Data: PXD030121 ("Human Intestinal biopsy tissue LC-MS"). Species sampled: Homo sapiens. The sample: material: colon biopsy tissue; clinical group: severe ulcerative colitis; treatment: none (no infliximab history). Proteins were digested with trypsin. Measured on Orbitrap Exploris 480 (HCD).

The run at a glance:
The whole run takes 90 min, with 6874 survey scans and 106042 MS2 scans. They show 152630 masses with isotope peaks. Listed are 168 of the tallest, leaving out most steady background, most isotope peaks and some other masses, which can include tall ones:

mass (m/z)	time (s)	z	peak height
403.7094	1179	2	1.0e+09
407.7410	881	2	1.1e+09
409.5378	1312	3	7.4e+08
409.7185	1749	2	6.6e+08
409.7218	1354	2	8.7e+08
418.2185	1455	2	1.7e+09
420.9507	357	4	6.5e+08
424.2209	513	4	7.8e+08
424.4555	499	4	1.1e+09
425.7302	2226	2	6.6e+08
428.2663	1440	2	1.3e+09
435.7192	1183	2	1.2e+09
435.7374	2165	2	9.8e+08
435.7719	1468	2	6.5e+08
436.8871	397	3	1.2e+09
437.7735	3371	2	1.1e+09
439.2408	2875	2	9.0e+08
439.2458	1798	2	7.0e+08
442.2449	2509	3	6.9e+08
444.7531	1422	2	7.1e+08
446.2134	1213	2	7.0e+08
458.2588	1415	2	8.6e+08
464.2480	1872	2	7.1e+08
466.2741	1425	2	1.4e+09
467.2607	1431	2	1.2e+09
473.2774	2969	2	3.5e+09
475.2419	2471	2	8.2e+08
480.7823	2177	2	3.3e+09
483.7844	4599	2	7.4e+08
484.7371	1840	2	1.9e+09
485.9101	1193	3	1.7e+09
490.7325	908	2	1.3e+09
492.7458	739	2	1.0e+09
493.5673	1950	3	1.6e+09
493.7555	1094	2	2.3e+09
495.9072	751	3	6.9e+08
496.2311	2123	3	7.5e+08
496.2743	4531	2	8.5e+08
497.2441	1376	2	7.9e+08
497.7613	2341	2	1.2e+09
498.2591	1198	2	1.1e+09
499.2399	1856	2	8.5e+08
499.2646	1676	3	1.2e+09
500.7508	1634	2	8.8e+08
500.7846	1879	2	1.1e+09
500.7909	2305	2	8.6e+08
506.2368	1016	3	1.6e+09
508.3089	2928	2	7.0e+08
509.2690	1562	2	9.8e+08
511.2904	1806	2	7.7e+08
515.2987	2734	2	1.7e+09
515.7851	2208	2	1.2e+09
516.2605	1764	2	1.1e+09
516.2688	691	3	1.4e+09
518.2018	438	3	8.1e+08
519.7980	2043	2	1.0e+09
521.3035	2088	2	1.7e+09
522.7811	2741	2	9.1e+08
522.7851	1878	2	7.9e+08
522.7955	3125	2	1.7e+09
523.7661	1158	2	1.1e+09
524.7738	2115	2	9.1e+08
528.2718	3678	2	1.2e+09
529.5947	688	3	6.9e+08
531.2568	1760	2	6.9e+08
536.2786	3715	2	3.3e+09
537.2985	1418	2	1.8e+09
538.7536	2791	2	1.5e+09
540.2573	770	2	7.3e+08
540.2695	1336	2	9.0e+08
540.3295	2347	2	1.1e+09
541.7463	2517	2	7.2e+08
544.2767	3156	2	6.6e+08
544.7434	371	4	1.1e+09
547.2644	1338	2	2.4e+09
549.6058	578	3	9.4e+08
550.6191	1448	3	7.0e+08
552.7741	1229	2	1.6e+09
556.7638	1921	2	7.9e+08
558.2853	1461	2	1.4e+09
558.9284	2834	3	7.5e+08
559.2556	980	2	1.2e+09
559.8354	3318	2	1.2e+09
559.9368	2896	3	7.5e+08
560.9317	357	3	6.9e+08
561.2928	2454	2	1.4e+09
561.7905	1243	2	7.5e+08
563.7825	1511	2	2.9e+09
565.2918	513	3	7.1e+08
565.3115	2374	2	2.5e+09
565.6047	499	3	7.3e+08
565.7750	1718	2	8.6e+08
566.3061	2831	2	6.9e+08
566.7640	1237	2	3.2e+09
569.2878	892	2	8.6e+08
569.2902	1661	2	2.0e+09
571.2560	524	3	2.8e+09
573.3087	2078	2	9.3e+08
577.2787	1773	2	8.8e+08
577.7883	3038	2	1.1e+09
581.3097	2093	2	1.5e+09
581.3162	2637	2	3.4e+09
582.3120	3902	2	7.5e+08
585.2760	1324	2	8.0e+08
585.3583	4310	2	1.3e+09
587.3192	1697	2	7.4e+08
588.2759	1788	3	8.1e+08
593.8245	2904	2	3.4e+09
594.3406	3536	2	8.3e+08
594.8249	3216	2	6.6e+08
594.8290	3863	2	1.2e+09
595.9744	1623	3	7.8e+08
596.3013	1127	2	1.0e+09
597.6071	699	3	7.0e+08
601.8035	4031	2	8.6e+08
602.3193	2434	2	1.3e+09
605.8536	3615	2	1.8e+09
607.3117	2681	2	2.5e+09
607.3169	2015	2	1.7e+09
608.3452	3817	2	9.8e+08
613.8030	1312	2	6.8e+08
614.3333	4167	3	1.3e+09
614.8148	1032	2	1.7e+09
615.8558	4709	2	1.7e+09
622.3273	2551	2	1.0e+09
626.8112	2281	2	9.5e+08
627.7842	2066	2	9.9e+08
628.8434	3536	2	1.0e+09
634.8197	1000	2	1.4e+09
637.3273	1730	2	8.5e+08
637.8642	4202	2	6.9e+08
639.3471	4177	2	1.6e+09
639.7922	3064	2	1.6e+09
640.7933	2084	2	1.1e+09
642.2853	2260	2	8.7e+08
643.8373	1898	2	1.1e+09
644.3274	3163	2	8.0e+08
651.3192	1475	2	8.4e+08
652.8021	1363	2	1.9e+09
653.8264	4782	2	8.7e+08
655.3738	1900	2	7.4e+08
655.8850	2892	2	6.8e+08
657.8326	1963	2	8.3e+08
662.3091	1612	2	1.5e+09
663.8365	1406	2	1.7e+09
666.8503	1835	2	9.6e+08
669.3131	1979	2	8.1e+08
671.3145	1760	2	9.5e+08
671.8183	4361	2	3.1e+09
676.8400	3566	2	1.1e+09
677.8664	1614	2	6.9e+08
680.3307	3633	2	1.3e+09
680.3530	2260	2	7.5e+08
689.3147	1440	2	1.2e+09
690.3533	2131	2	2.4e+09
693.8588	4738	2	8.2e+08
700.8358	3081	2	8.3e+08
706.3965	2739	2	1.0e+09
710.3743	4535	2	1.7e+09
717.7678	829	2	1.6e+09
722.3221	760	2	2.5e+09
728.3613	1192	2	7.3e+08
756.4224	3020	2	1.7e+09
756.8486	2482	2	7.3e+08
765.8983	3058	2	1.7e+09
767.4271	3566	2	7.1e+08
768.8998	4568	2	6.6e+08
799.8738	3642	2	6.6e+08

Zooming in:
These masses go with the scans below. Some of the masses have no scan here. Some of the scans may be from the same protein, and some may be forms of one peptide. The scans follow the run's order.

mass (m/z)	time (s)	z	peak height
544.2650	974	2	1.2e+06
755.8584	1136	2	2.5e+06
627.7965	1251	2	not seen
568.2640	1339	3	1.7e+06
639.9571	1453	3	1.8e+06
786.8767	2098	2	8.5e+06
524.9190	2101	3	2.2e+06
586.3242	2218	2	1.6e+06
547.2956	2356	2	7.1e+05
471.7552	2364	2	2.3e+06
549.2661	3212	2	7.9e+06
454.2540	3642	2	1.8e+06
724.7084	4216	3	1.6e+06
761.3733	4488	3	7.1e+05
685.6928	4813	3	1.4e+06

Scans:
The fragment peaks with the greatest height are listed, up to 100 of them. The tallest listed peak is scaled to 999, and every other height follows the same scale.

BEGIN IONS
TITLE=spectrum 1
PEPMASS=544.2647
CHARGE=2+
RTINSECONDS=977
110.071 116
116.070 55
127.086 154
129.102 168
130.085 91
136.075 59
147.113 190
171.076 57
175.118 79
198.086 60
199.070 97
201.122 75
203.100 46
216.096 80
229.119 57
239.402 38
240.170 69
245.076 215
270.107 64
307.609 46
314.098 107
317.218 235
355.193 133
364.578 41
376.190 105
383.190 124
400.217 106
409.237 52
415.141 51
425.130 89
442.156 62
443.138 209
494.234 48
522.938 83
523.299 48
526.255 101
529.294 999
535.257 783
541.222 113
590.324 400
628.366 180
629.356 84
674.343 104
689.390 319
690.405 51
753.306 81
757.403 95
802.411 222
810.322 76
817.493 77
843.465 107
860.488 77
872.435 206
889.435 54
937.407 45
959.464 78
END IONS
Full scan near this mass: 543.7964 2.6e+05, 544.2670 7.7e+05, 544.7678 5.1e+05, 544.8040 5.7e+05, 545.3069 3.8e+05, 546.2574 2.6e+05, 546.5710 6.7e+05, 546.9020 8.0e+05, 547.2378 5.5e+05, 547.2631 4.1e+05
Identified fragments: {"147.113": "y1 +K", "317.218": "y3 +GI", "529.294": "y5 +PD", "628.366": "y6 +V", "757.403": "y7 +E", "872.435": "y8 +D", "959.464": "y9 +S", "216.096": "b2 +QS", "129.102": "y1-H2O", "130.085": "y1-NH3", "198.086": "b2-H2O", "199.070": "b2-NH3", "314.098": "b3-NH3", "442.156": "b4-H2O", "443.138": "b4-NH3", "541.222": "b5-H2O", "753.306": "b7-H2O", "810.322": "b8-H2O", "535.257": "prec-H2O^2", "201.122": "internal EV-CO", "229.119": "internal EV", "245.076": "internal DE", "270.107": "internal PDG", "383.190": "internal PDGI"}
Best hit: QSDEVPDGIK (0.99)
Protein: ERO1-like protein alpha (ERO1A, Q96HE7)

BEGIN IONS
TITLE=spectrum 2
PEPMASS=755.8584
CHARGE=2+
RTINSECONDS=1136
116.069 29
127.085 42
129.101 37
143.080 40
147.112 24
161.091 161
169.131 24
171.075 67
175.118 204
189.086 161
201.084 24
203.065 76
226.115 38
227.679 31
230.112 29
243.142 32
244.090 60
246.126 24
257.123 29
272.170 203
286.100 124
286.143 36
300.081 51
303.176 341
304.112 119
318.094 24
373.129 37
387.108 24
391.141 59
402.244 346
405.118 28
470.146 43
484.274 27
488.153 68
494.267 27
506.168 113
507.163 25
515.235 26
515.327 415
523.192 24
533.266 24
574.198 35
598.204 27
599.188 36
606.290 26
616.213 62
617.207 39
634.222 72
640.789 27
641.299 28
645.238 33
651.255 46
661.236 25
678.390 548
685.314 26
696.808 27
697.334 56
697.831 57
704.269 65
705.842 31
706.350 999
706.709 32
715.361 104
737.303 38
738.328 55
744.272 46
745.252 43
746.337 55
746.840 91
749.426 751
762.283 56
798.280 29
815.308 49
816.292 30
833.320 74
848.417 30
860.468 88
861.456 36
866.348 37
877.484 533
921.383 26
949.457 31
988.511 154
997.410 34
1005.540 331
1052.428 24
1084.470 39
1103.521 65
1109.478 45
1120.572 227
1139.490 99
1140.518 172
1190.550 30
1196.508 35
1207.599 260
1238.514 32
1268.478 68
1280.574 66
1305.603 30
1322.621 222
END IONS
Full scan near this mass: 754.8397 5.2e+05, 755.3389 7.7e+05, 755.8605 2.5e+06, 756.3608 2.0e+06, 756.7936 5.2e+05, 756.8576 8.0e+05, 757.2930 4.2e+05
Identified fragments: {"175.118": "y1 +R", "303.176": "y2 +Q", "402.244": "y3 +V", "515.327": "y4 +L", "678.390": "y5 +Y", "749.426": "y6 +A", "877.484": "y7 +Q", "1005.540": "y8 +Q", "1120.572": "y9 +D", "1207.599": "y10 +S", "1322.621": "y11 +D", "189.086": "b2 +TS", "304.112": "b3 +D", "391.141": "b4 +S", "506.168": "b5 +D", "634.222": "b6 +Q", "762.283": "b7 +Q", "833.320": "b8 +A", "1109.478": "b10 +YL", "988.511": "y8-NH3", "1305.603": "y11-NH3", "171.075": "b2-H2O", "286.100": "b3-H2O", "373.129": "b4-H2O", "616.213": "b6-H2O", "617.207": "b6-NH3", "744.272": "b7-H2O", "745.252": "b7-NH3", "815.308": "b8-H2O", "816.292": "b8-NH3", "161.091": "a2", "203.065": "internal SD", "244.090": "internal DQ", "257.123": "internal QQ"}
Best hit: TSDSDQQAYLVQR (0.99)
Protein: Optineurin (OPTN, Q96CV9)

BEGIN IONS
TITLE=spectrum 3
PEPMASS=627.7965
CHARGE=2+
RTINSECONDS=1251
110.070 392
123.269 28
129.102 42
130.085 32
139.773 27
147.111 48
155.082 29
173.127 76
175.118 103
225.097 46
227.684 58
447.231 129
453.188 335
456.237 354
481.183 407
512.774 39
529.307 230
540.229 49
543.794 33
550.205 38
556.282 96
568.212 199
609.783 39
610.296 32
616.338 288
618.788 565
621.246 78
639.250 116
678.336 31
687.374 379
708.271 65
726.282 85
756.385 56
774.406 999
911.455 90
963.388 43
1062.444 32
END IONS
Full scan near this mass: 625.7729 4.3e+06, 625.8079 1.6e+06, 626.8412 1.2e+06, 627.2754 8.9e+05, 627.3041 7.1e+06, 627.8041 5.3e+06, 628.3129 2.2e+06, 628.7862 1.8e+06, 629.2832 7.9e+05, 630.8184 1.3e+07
Identified fragments: {"175.118": "y1 +R", "529.307": "y5", "616.338": "y6 +S", "687.374": "y7 +A", "774.406": "y8 +S", "911.455": "y9 +H", "456.237": "y9^2", "512.774": "y10^2 +L", "481.183": "b4", "568.212": "b5 +S", "639.250": "b6 +A", "726.282": "b7 +S", "447.231": "y9-H2O^2", "550.205": "b5-H2O", "621.246": "b6-H2O", "708.271": "b7-H2O", "963.388": "b10-H2O", "453.188": "a4", "618.788": "prec-H2O^2", "225.097": "internal HS", "110.070": "immonium H"}
Best hit: C[Pyro-carbamidomethyl]SLHSASPASVR (0.75)
Protein: NHS-like protein 3 (NHSL3, Q9P206), if the peptide is right

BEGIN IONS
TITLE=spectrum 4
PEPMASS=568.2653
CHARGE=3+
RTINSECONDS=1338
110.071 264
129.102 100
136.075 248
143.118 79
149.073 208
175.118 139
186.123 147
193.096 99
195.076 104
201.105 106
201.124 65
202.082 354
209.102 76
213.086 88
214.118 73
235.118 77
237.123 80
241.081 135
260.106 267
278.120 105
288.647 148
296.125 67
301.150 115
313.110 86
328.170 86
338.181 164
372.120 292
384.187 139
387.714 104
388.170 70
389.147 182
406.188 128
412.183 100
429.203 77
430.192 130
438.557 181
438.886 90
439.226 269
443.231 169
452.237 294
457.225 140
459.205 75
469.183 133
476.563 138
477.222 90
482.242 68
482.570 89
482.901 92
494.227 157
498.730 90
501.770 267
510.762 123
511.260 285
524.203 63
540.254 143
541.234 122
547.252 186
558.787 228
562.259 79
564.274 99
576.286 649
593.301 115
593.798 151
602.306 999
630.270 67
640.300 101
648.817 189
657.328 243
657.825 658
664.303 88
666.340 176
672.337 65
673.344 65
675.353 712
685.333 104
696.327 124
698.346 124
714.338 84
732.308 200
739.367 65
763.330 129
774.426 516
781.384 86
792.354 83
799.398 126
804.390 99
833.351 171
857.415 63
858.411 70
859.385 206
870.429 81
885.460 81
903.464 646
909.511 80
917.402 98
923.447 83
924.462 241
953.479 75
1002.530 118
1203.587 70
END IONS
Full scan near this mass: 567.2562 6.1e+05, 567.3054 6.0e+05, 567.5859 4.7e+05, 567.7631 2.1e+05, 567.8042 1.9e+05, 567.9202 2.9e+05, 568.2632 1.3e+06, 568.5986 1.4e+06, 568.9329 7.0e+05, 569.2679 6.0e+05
Identified fragments: {"175.118": "y1 +R", "338.181": "y2 +Y", "439.226": "y3 +T", "576.286": "y4 +H", "288.647": "y4^2", "675.353": "y5 +V", "774.426": "y6 +V", "387.714": "y6^2", "903.464": "y7 +E", "452.237": "y7^2", "1002.530": "y8 +V", "501.770": "y8^2", "558.787": "y9^2 +N", "602.306": "y10^2 +S", "666.340": "y11^2 +Q", "241.081": "b2 +[Glu->pyro-Glu]-EE", "372.120": "b3 +M", "885.460": "y7-H2O", "443.231": "y7-H2O^2", "593.301": "y10-H2O^2", "593.798": "y10-NH3^2", "657.328": "y11-H2O^2", "657.825": "y11-NH3^2", "213.086": "a2", "562.259": "prec-H2O^3", "186.123": "internal NV-CO", "202.082": "internal SN", "214.118": "internal NV", "260.106": "internal MQ", "301.150": "internal SNV", "389.147": "internal EMQ", "430.192": "internal SNVE", "110.071": "immonium H", "136.075": "immonium Y"}
Best hit: [Glu->pyro-Glu]-EEMQSNVEVVHTYR (0.75)
Protein: Protein NDRG1 (NDRG1, Q92597), if the peptide is right

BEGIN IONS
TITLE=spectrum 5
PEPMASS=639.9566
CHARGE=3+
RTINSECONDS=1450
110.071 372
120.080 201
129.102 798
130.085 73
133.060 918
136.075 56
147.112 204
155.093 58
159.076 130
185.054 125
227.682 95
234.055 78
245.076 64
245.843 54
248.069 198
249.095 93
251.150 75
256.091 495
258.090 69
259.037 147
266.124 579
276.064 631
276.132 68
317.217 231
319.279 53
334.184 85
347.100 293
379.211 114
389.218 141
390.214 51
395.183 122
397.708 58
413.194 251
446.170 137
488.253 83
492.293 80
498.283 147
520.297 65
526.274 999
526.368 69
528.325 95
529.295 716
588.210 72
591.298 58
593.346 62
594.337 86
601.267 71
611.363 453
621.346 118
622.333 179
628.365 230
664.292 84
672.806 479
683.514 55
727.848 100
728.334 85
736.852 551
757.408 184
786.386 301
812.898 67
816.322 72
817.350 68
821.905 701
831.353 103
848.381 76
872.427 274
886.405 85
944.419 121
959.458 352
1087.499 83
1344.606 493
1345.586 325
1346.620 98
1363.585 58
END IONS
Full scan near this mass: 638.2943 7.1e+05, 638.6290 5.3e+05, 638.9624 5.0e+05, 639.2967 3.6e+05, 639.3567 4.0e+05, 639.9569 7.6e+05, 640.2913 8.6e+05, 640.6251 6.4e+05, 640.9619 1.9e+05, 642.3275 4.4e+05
Against scan 1, the neutral mass is about 830.33 Da heavier. Recurring here: scan 1's y1, y3, y5, y6, y7, y8 and y9.
Identified fragments: {"147.112": "y1 +K", "317.217": "y3 +GI", "529.295": "y5 +PD", "628.365": "y6 +V", "757.408": "y7 +E", "379.211": "y7^2", "872.427": "y8 +D", "959.458": "y9 +S", "1344.606": "y12 +PC[Carbamidomethyl]Q", "672.806": "y12^2", "736.852": "y13^2 +K", "786.386": "y14^2 +V", "821.905": "y15^2 +A", "276.064": "b2 +DC[Carbamidomethyl]", "347.100": "b3 +A", "446.170": "b4 +V", "831.353": "b7 +KPC[Carbamidomethyl]", "129.102": "y1-H2O", "130.085": "y1-NH3", "664.292": "y12-NH3^2", "727.848": "y13-H2O^2", "728.334": "y13-NH3^2", "812.898": "y15-H2O^2", "248.069": "a2", "245.076": "internal DE", "258.090": "internal PC[Carbamidomethyl]", "588.210": "internal PC[Carbamidomethyl]QSD"}
Best hit: DC[Carbamidomethyl]AVKPC[Carbamidomethyl]QSDEVPDGIK (0.99)
Protein: ERO1-like protein alpha (ERO1A, Q96HE7)

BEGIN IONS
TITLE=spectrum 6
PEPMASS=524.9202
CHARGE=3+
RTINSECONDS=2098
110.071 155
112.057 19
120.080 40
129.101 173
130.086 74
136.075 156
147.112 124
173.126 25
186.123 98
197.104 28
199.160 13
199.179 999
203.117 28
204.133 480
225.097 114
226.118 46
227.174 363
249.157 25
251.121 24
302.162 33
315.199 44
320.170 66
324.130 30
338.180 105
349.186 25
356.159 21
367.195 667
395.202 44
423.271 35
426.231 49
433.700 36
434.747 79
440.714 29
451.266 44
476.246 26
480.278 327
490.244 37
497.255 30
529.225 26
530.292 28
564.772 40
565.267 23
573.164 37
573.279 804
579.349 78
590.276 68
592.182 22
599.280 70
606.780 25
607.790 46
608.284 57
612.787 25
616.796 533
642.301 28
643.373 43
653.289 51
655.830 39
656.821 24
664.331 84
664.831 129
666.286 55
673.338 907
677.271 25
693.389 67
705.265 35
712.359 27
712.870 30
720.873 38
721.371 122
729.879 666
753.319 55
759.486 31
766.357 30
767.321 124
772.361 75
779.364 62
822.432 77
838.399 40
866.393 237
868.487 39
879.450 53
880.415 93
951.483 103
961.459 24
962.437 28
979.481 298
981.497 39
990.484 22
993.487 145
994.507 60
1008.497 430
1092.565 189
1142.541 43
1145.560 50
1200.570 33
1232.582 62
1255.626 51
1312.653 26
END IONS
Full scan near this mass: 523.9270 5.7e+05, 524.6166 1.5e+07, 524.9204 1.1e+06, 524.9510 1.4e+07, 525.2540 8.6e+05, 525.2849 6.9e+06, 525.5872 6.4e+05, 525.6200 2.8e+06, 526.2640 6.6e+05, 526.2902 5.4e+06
Identified fragments: {"147.112": "y1 +K", "315.199": "y3 +PA", "530.292": "y5 +SQ", "643.373": "y6 +I", "868.487": "y8 +PQ", "434.747": "y8^2", "1255.626": "y12", "592.182": "b6", "705.265": "b7 +L", "129.101": "y1-H2O", "130.086": "y1-NH3", "426.231": "y4-NH3", "712.359": "y14-H2O^2", "677.271": "a7"}
Best hit: MADC[Carbamidomethyl]GGLPQISQPAK (0.90)
Protein: Protein NDRG1 (NDRG1, Q92597)

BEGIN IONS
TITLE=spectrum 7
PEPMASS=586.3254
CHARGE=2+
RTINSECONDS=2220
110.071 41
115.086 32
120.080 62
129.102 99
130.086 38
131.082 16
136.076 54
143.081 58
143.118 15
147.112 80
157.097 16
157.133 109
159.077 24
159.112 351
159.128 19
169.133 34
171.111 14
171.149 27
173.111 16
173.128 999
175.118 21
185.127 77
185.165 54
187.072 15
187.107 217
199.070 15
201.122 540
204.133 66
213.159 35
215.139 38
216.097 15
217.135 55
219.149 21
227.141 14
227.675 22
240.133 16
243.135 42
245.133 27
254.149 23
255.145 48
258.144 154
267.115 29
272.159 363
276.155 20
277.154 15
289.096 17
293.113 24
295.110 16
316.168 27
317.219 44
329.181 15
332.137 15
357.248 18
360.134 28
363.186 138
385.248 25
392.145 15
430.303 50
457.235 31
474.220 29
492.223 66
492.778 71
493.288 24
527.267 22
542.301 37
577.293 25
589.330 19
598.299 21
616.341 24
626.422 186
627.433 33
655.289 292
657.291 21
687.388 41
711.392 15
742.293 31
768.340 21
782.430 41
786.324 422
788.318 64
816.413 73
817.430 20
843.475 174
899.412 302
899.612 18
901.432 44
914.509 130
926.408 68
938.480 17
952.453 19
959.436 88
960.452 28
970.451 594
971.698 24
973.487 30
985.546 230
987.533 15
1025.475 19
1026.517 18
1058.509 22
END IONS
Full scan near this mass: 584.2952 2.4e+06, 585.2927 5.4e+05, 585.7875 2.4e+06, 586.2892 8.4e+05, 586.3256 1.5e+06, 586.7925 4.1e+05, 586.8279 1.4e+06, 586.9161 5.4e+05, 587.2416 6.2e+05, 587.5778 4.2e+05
Identified fragments: {"147.112": "y1 +K", "204.133": "y2 +G", "317.219": "y3 +L", "430.303": "y4 +L", "626.422": "y6 +PV", "843.475": "y8 +GC[Carbamidomethyl]", "914.509": "y9 +A", "985.546": "y10 +A", "187.107": "b2 +SV", "258.144": "b3 +A", "329.181": "b4 +A", "129.102": "y1-H2O", "130.086": "y1-NH3", "240.133": "b3-H2O", "159.112": "a2", "289.096": "internal AGC[Carbamidomethyl]", "360.134": "internal AAGC[Carbamidomethyl]"}
Best hit: SVAAGC[Carbamidomethyl]PVLLGK (0.99)
Protein: Cell death regulator Aven (AVEN, Q9NQS1)
Probable co-eluting peptide: SLALMYESEK, 2+, precursor 585.79. Ions: b2 201.122, b3 272.159, y2 276.155, y3 363.186, y5 655.289, y7 899.412, y8 970.451

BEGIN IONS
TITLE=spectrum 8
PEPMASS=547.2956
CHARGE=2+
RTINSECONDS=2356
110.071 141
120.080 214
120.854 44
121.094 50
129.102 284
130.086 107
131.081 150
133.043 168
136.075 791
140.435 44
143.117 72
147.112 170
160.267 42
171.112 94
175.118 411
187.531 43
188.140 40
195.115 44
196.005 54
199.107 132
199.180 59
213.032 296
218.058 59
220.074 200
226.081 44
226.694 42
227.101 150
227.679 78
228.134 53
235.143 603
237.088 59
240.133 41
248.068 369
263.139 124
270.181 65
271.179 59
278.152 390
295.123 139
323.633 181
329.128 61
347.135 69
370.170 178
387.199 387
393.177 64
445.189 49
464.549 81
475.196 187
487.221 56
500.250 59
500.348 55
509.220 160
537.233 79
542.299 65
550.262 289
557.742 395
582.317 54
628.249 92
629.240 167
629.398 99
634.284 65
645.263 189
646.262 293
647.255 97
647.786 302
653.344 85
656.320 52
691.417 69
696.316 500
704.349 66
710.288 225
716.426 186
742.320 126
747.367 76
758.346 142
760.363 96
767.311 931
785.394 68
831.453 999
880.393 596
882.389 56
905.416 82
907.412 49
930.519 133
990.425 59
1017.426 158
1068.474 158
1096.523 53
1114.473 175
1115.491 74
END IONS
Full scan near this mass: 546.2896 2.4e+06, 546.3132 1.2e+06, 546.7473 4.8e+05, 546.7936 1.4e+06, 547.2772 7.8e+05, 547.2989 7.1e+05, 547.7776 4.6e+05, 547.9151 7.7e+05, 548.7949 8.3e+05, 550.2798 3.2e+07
Identified fragments: {"175.118": "y1 +R", "500.348": "y4 +LLV", "629.398": "y5 +E", "716.426": "y6 +S", "831.453": "y7 +D", "930.519": "y8 +V", "263.139": "b2 +YV", "235.143": "a2", "445.189": "internal DSEL", "136.075": "immonium Y"}
Best hit: YVDSELLVR (0.99)
Protein: Cell death regulator Aven (AVEN, Q9NQS1)

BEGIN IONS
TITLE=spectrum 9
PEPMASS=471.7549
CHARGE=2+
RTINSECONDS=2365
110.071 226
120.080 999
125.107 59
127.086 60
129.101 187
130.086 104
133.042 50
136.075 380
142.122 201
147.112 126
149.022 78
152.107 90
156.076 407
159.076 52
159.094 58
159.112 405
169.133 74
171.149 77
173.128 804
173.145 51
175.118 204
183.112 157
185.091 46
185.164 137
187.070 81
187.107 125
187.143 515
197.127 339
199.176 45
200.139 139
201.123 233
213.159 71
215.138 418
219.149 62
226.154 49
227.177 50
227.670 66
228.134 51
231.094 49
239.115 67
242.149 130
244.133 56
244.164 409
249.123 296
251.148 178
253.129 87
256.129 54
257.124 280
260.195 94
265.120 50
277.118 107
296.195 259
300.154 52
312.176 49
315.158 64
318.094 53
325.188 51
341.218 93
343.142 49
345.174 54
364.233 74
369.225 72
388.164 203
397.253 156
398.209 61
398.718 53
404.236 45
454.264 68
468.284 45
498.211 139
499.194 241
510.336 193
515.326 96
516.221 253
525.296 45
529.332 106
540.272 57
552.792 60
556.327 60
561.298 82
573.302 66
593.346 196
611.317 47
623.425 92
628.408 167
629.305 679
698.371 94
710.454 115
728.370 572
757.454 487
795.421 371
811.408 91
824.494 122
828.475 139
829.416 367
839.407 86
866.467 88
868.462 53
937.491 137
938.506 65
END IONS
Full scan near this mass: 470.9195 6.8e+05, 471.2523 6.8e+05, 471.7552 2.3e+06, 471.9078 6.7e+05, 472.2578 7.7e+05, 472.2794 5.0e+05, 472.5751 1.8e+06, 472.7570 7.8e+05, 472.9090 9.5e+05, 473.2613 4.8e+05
Identified fragments: {"156.076": "y1 +H", "257.124": "y2 +T", "388.164": "y3 +M", "516.221": "y4 +Q", "629.305": "y5 +L", "315.158": "y5^2", "728.370": "y6 +V", "829.416": "y7 +T", "215.138": "b2 +LT", "239.115": "y2-H2O", "498.211": "y4-H2O", "499.194": "y4-NH3", "811.408": "y7-H2O", "197.127": "b2-H2O", "296.195": "b3-H2O", "187.143": "a2", "341.218": "internal VLQ", "110.071": "immonium H"}
Best hit: LTVLQMTH (0.99)
Protein: Optineurin (OPTN, Q96CV9)

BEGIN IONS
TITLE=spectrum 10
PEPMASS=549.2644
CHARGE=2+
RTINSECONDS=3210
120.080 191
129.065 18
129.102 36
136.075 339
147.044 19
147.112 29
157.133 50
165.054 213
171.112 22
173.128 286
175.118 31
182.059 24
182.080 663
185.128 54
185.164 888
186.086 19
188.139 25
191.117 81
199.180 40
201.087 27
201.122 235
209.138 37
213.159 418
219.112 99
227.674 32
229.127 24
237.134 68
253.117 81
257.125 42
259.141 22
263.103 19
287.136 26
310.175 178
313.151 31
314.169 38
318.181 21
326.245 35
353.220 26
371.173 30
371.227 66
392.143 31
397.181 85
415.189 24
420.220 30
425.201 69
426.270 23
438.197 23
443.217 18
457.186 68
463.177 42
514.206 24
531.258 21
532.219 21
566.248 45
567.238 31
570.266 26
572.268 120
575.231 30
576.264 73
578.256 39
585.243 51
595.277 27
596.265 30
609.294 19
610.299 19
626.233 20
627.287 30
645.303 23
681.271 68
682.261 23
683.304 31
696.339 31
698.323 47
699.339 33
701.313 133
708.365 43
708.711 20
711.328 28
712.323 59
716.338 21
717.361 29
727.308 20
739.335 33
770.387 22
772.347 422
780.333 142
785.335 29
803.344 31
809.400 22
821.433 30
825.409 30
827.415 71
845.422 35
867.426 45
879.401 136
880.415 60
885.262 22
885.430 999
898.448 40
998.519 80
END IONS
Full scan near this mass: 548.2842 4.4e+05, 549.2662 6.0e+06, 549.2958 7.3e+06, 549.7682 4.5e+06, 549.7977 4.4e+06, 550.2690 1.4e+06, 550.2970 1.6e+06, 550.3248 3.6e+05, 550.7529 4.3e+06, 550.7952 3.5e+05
Identified fragments: {"182.080": "y1 +Y", "253.117": "y2 +A", "438.197": "y5 +GAG", "596.265": "y7 +GT", "727.308": "y8 +M", "201.122": "b2 +SI", "371.227": "b4 +IG", "717.361": "b8", "845.422": "b10 +AG", "578.256": "y7-H2O", "879.401": "y10-H2O", "353.220": "b4-H2O", "699.339": "b8-H2O", "770.387": "b9-H2O", "898.448": "b11-H2O", "173.128": "a2", "186.086": "internal GAG", "257.125": "internal GAGA", "287.136": "internal GTGA", "136.075": "immonium Y"}
Best hit: SIIGMGTGAGAY (0.99)
Protein: Protein NDRG1 (NDRG1, Q92597)

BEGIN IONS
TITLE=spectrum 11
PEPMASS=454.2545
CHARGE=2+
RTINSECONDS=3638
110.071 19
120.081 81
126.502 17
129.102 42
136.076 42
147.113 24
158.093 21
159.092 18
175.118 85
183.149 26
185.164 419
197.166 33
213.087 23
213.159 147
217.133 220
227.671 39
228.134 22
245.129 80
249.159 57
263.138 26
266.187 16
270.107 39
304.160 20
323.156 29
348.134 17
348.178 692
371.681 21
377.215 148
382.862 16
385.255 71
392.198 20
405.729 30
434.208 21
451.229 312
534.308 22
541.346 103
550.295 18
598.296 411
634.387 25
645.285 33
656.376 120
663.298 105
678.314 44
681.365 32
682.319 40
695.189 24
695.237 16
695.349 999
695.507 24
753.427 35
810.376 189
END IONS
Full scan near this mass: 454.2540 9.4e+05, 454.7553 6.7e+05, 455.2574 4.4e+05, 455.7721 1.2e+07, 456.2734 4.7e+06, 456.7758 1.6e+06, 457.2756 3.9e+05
Identified fragments: {"175.118": "y1 +R", "304.160": "y2 +E", "451.229": "y3 +F", "598.296": "y4 +F", "695.349": "y5 +P", "348.178": "y5^2", "213.159": "b2 +VL", "158.093": "y1-NH3", "185.164": "a2", "217.133": "internal PF-CO", "245.129": "internal PF", "392.198": "internal PFF", "120.081": "immonium F"}
Best hit: VLPFFER (0.99)
Protein: ERO1-like protein alpha (ERO1A, Q96HE7)

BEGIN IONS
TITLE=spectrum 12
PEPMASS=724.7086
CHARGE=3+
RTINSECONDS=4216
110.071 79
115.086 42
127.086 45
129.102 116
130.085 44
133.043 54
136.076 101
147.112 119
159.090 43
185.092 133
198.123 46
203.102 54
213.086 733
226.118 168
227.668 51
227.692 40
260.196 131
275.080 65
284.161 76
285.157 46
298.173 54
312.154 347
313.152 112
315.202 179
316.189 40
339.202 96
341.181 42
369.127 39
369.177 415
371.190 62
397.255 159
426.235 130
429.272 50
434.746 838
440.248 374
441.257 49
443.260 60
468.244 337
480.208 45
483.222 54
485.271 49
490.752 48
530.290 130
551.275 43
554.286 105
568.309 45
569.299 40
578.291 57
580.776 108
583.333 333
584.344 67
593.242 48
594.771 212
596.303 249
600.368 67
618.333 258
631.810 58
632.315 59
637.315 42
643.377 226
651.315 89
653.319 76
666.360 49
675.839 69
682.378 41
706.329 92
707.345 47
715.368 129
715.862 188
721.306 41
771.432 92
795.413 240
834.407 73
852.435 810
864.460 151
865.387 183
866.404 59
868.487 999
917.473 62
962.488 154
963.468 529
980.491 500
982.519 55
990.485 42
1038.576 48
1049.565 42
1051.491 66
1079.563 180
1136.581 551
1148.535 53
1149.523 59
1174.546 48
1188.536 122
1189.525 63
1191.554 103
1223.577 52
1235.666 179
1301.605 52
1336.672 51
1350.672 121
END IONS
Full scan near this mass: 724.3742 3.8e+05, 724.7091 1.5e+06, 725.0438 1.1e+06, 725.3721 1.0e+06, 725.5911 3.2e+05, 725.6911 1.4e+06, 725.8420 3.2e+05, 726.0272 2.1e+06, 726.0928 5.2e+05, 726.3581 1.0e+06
Against scan 6, the neutral mass is about 599.37 Da heavier. Shared peaks include scan 6's y1, y3, y5, y6, y8 and y8^2. Moved by the same mass: that scan's b6 to 1191.554 (b11 here).
Identified fragments: {"147.112": "y1 +K", "315.202": "y3 +PA", "443.260": "y4 +Q", "530.290": "y5 +S", "643.377": "y6 +I", "771.432": "y7 +Q", "868.487": "y8 +P", "434.746": "y8^2", "203.102": "b2 +TT", "316.189": "b3 +L", "429.272": "b4 +L", "600.368": "b5 +K[Carbamyl]", "917.473": "b8 +MAD", "1191.554": "b11 +C[Carbamidomethyl]GG", "129.102": "y1-H2O", "130.085": "y1-NH3", "426.235": "y4-NH3", "185.092": "b2-H2O", "298.173": "b3-H2O", "275.080": "internal C[Carbamidomethyl]GG", "313.152": "internal SQP", "339.202": "internal LPQ", "133.043": "immonium C(cam)"}
Best hit: TTLLK[Carbamyl]MADC[Carbamidomethyl]GGLPQISQPAK (0.90)
Protein: Protein NDRG1 (NDRG1, Q92597)

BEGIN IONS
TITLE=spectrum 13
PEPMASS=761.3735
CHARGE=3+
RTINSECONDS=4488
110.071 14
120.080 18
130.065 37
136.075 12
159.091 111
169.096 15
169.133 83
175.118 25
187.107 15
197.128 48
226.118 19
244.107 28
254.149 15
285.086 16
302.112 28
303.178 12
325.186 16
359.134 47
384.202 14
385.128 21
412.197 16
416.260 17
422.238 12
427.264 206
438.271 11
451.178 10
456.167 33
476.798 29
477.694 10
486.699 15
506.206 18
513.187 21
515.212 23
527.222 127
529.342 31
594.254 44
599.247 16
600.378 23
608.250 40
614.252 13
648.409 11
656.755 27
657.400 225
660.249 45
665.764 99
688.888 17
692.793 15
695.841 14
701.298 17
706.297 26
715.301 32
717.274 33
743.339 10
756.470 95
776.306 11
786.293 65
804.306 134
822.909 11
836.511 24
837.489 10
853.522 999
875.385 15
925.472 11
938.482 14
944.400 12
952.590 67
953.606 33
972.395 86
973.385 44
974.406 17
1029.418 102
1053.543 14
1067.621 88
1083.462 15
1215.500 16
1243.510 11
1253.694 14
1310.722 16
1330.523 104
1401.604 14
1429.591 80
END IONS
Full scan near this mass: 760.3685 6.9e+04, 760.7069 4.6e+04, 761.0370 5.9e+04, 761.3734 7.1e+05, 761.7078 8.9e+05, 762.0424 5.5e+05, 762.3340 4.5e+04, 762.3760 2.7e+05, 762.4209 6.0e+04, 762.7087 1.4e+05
Identified fragments: {"175.118": "y1 +R", "303.178": "y2 +Q", "416.260": "y3 +I", "529.342": "y4 +L", "600.378": "y5 +A", "657.400": "y6 +G", "756.470": "y7 +V", "853.522": "y8 +P", "427.264": "y8^2", "952.590": "y9 +V", "476.798": "y9^2", "1067.621": "y10 +D", "1253.694": "y11 +W", "1310.722": "y12 +G", "385.128": "b3 +SC[Carbamidomethyl]H", "456.167": "b4 +A", "513.187": "b5 +G", "660.249": "b6 +F", "717.274": "b7 +G", "804.306": "b8 +S", "451.178": "b9^2 +P", "972.395": "b10 +A", "486.699": "b10^2", "1029.418": "b11 +G", "515.212": "b11^2", "1215.500": "b12 +W", "608.250": "b12^2", "1330.523": "b13 +D", "665.764": "b13^2", "1429.591": "b14 +V", "715.301": "b14^2", "786.293": "b8-H2O", "477.694": "b10-H2O^2", "506.206": "b11-H2O^2", "599.247": "b12-H2O^2", "656.755": "b13-H2O^2", "706.297": "b14-H2O^2", "776.306": "a8", "944.400": "a10", "1401.604": "a14", "169.096": "internal PA", "169.133": "internal VP-CO", "197.128": "internal VP", "226.118": "internal PAG", "244.107": "internal GW", "254.149": "internal PVG", "302.112": "internal WD", "325.186": "internal PVGA", "359.134": "internal GWD", "412.197": "internal PAGW", "438.271": "internal PVGAL", "527.222": "internal PAGWD", "110.071": "immonium H", "120.080": "immonium F", "159.091": "immonium W"}
Best hit: SC[Carbamidomethyl]HAGFGSPAGWDVPVGALIQR (0.99)
Protein: Melanotransferrin (MELTF, P08582)

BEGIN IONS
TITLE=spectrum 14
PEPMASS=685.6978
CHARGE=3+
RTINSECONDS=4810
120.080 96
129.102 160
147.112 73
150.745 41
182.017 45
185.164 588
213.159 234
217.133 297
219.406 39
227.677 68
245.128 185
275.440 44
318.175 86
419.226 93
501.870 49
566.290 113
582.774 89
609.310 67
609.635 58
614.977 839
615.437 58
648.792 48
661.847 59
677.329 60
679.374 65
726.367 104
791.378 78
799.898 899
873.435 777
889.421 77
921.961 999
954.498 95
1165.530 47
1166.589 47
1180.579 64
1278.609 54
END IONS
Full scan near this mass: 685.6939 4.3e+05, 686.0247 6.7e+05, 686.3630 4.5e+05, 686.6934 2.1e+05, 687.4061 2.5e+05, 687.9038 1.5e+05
Identified fragments: {"147.112": "y1 +K", "318.175": "y3 +GN", "419.226": "y4 +T", "566.290": "y5 +F", "679.374": "y6 +L", "954.498": "y8 +FQ", "1166.589": "y10 +PD", "661.847": "y11^2 +R", "726.367": "y12^2 +E", "799.898": "y13^2 +F", "873.435": "y14^2 +F", "921.961": "y15^2 +P", "614.977": "y15^3", "213.159": "b2 +VL", "129.102": "y1-H2O", "791.378": "y13-NH3^2", "185.164": "a2", "217.133": "internal PF-CO", "245.128": "internal PF", "120.080": "immonium F"}
Best hit: VLPFFERPDFQLFTGNK (0.90)
Protein: ERO1-like protein alpha (ERO1A, Q96HE7)

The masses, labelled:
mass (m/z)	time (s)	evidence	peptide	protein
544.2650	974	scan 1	QSDEVPDGIK	ERO1A
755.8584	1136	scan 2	TSDSDQQAYLVQR	OPTN
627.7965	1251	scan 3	C[Pyro-carbamidomethyl]SLHSASPASVR (uncertain)	NHSL3, if the peptide is right
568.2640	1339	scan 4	[Glu->pyro-Glu]-EEMQSNVEVVHTYR (uncertain)	NDRG1, if the peptide is right
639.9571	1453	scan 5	DC[Carbamidomethyl]AVKPC[Carbamidomethyl]QSDEVPDGIK	ERO1A
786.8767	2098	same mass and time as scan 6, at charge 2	MADC[Carbamidomethyl]GGLPQISQPAK	NDRG1
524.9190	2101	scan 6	MADC[Carbamidomethyl]GGLPQISQPAK	NDRG1
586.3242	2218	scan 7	SVAAGC[Carbamidomethyl]PVLLGK	AVEN
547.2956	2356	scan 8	YVDSELLVR	AVEN
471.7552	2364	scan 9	LTVLQMTH	OPTN
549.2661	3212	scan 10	SIIGMGTGAGAY	NDRG1
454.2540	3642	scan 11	VLPFFER	ERO1A
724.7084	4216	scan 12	TTLLK[Carbamyl]MADC[Carbamidomethyl]GGLPQISQPAK	NDRG1
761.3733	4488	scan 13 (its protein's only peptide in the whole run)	SC[Carbamidomethyl]HAGFGSPAGWDVPVGALIQR	MELTF (rests on one peptide)
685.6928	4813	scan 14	VLPFFERPDFQLFTGNK	ERO1A

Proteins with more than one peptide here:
- Scans 1, 5, 11 and 14: 4 peptides of ERO1-like protein alpha (ERO1A, Q96HE7). These scans cover residues 98-114 and 318-334 of its 468 residues.
- Scans 2 and 9: 2 peptides of Optineurin (OPTN, Q96CV9). These scans cover residues 386-393 and 525-537 of its 577 residues.
- Scans 6, 10 and 12: 3 peptides of Protein NDRG1 (NDRG1, Q92597). These scans cover residues 133-144 and 281-300 of its 394 residues. Scan 4 may belong here too.
- Scans 7 and 8: 2 peptides of Cell death regulator Aven (AVEN, Q9NQS1). These scans cover residues 177-185 and 246-257 of its 362 residues.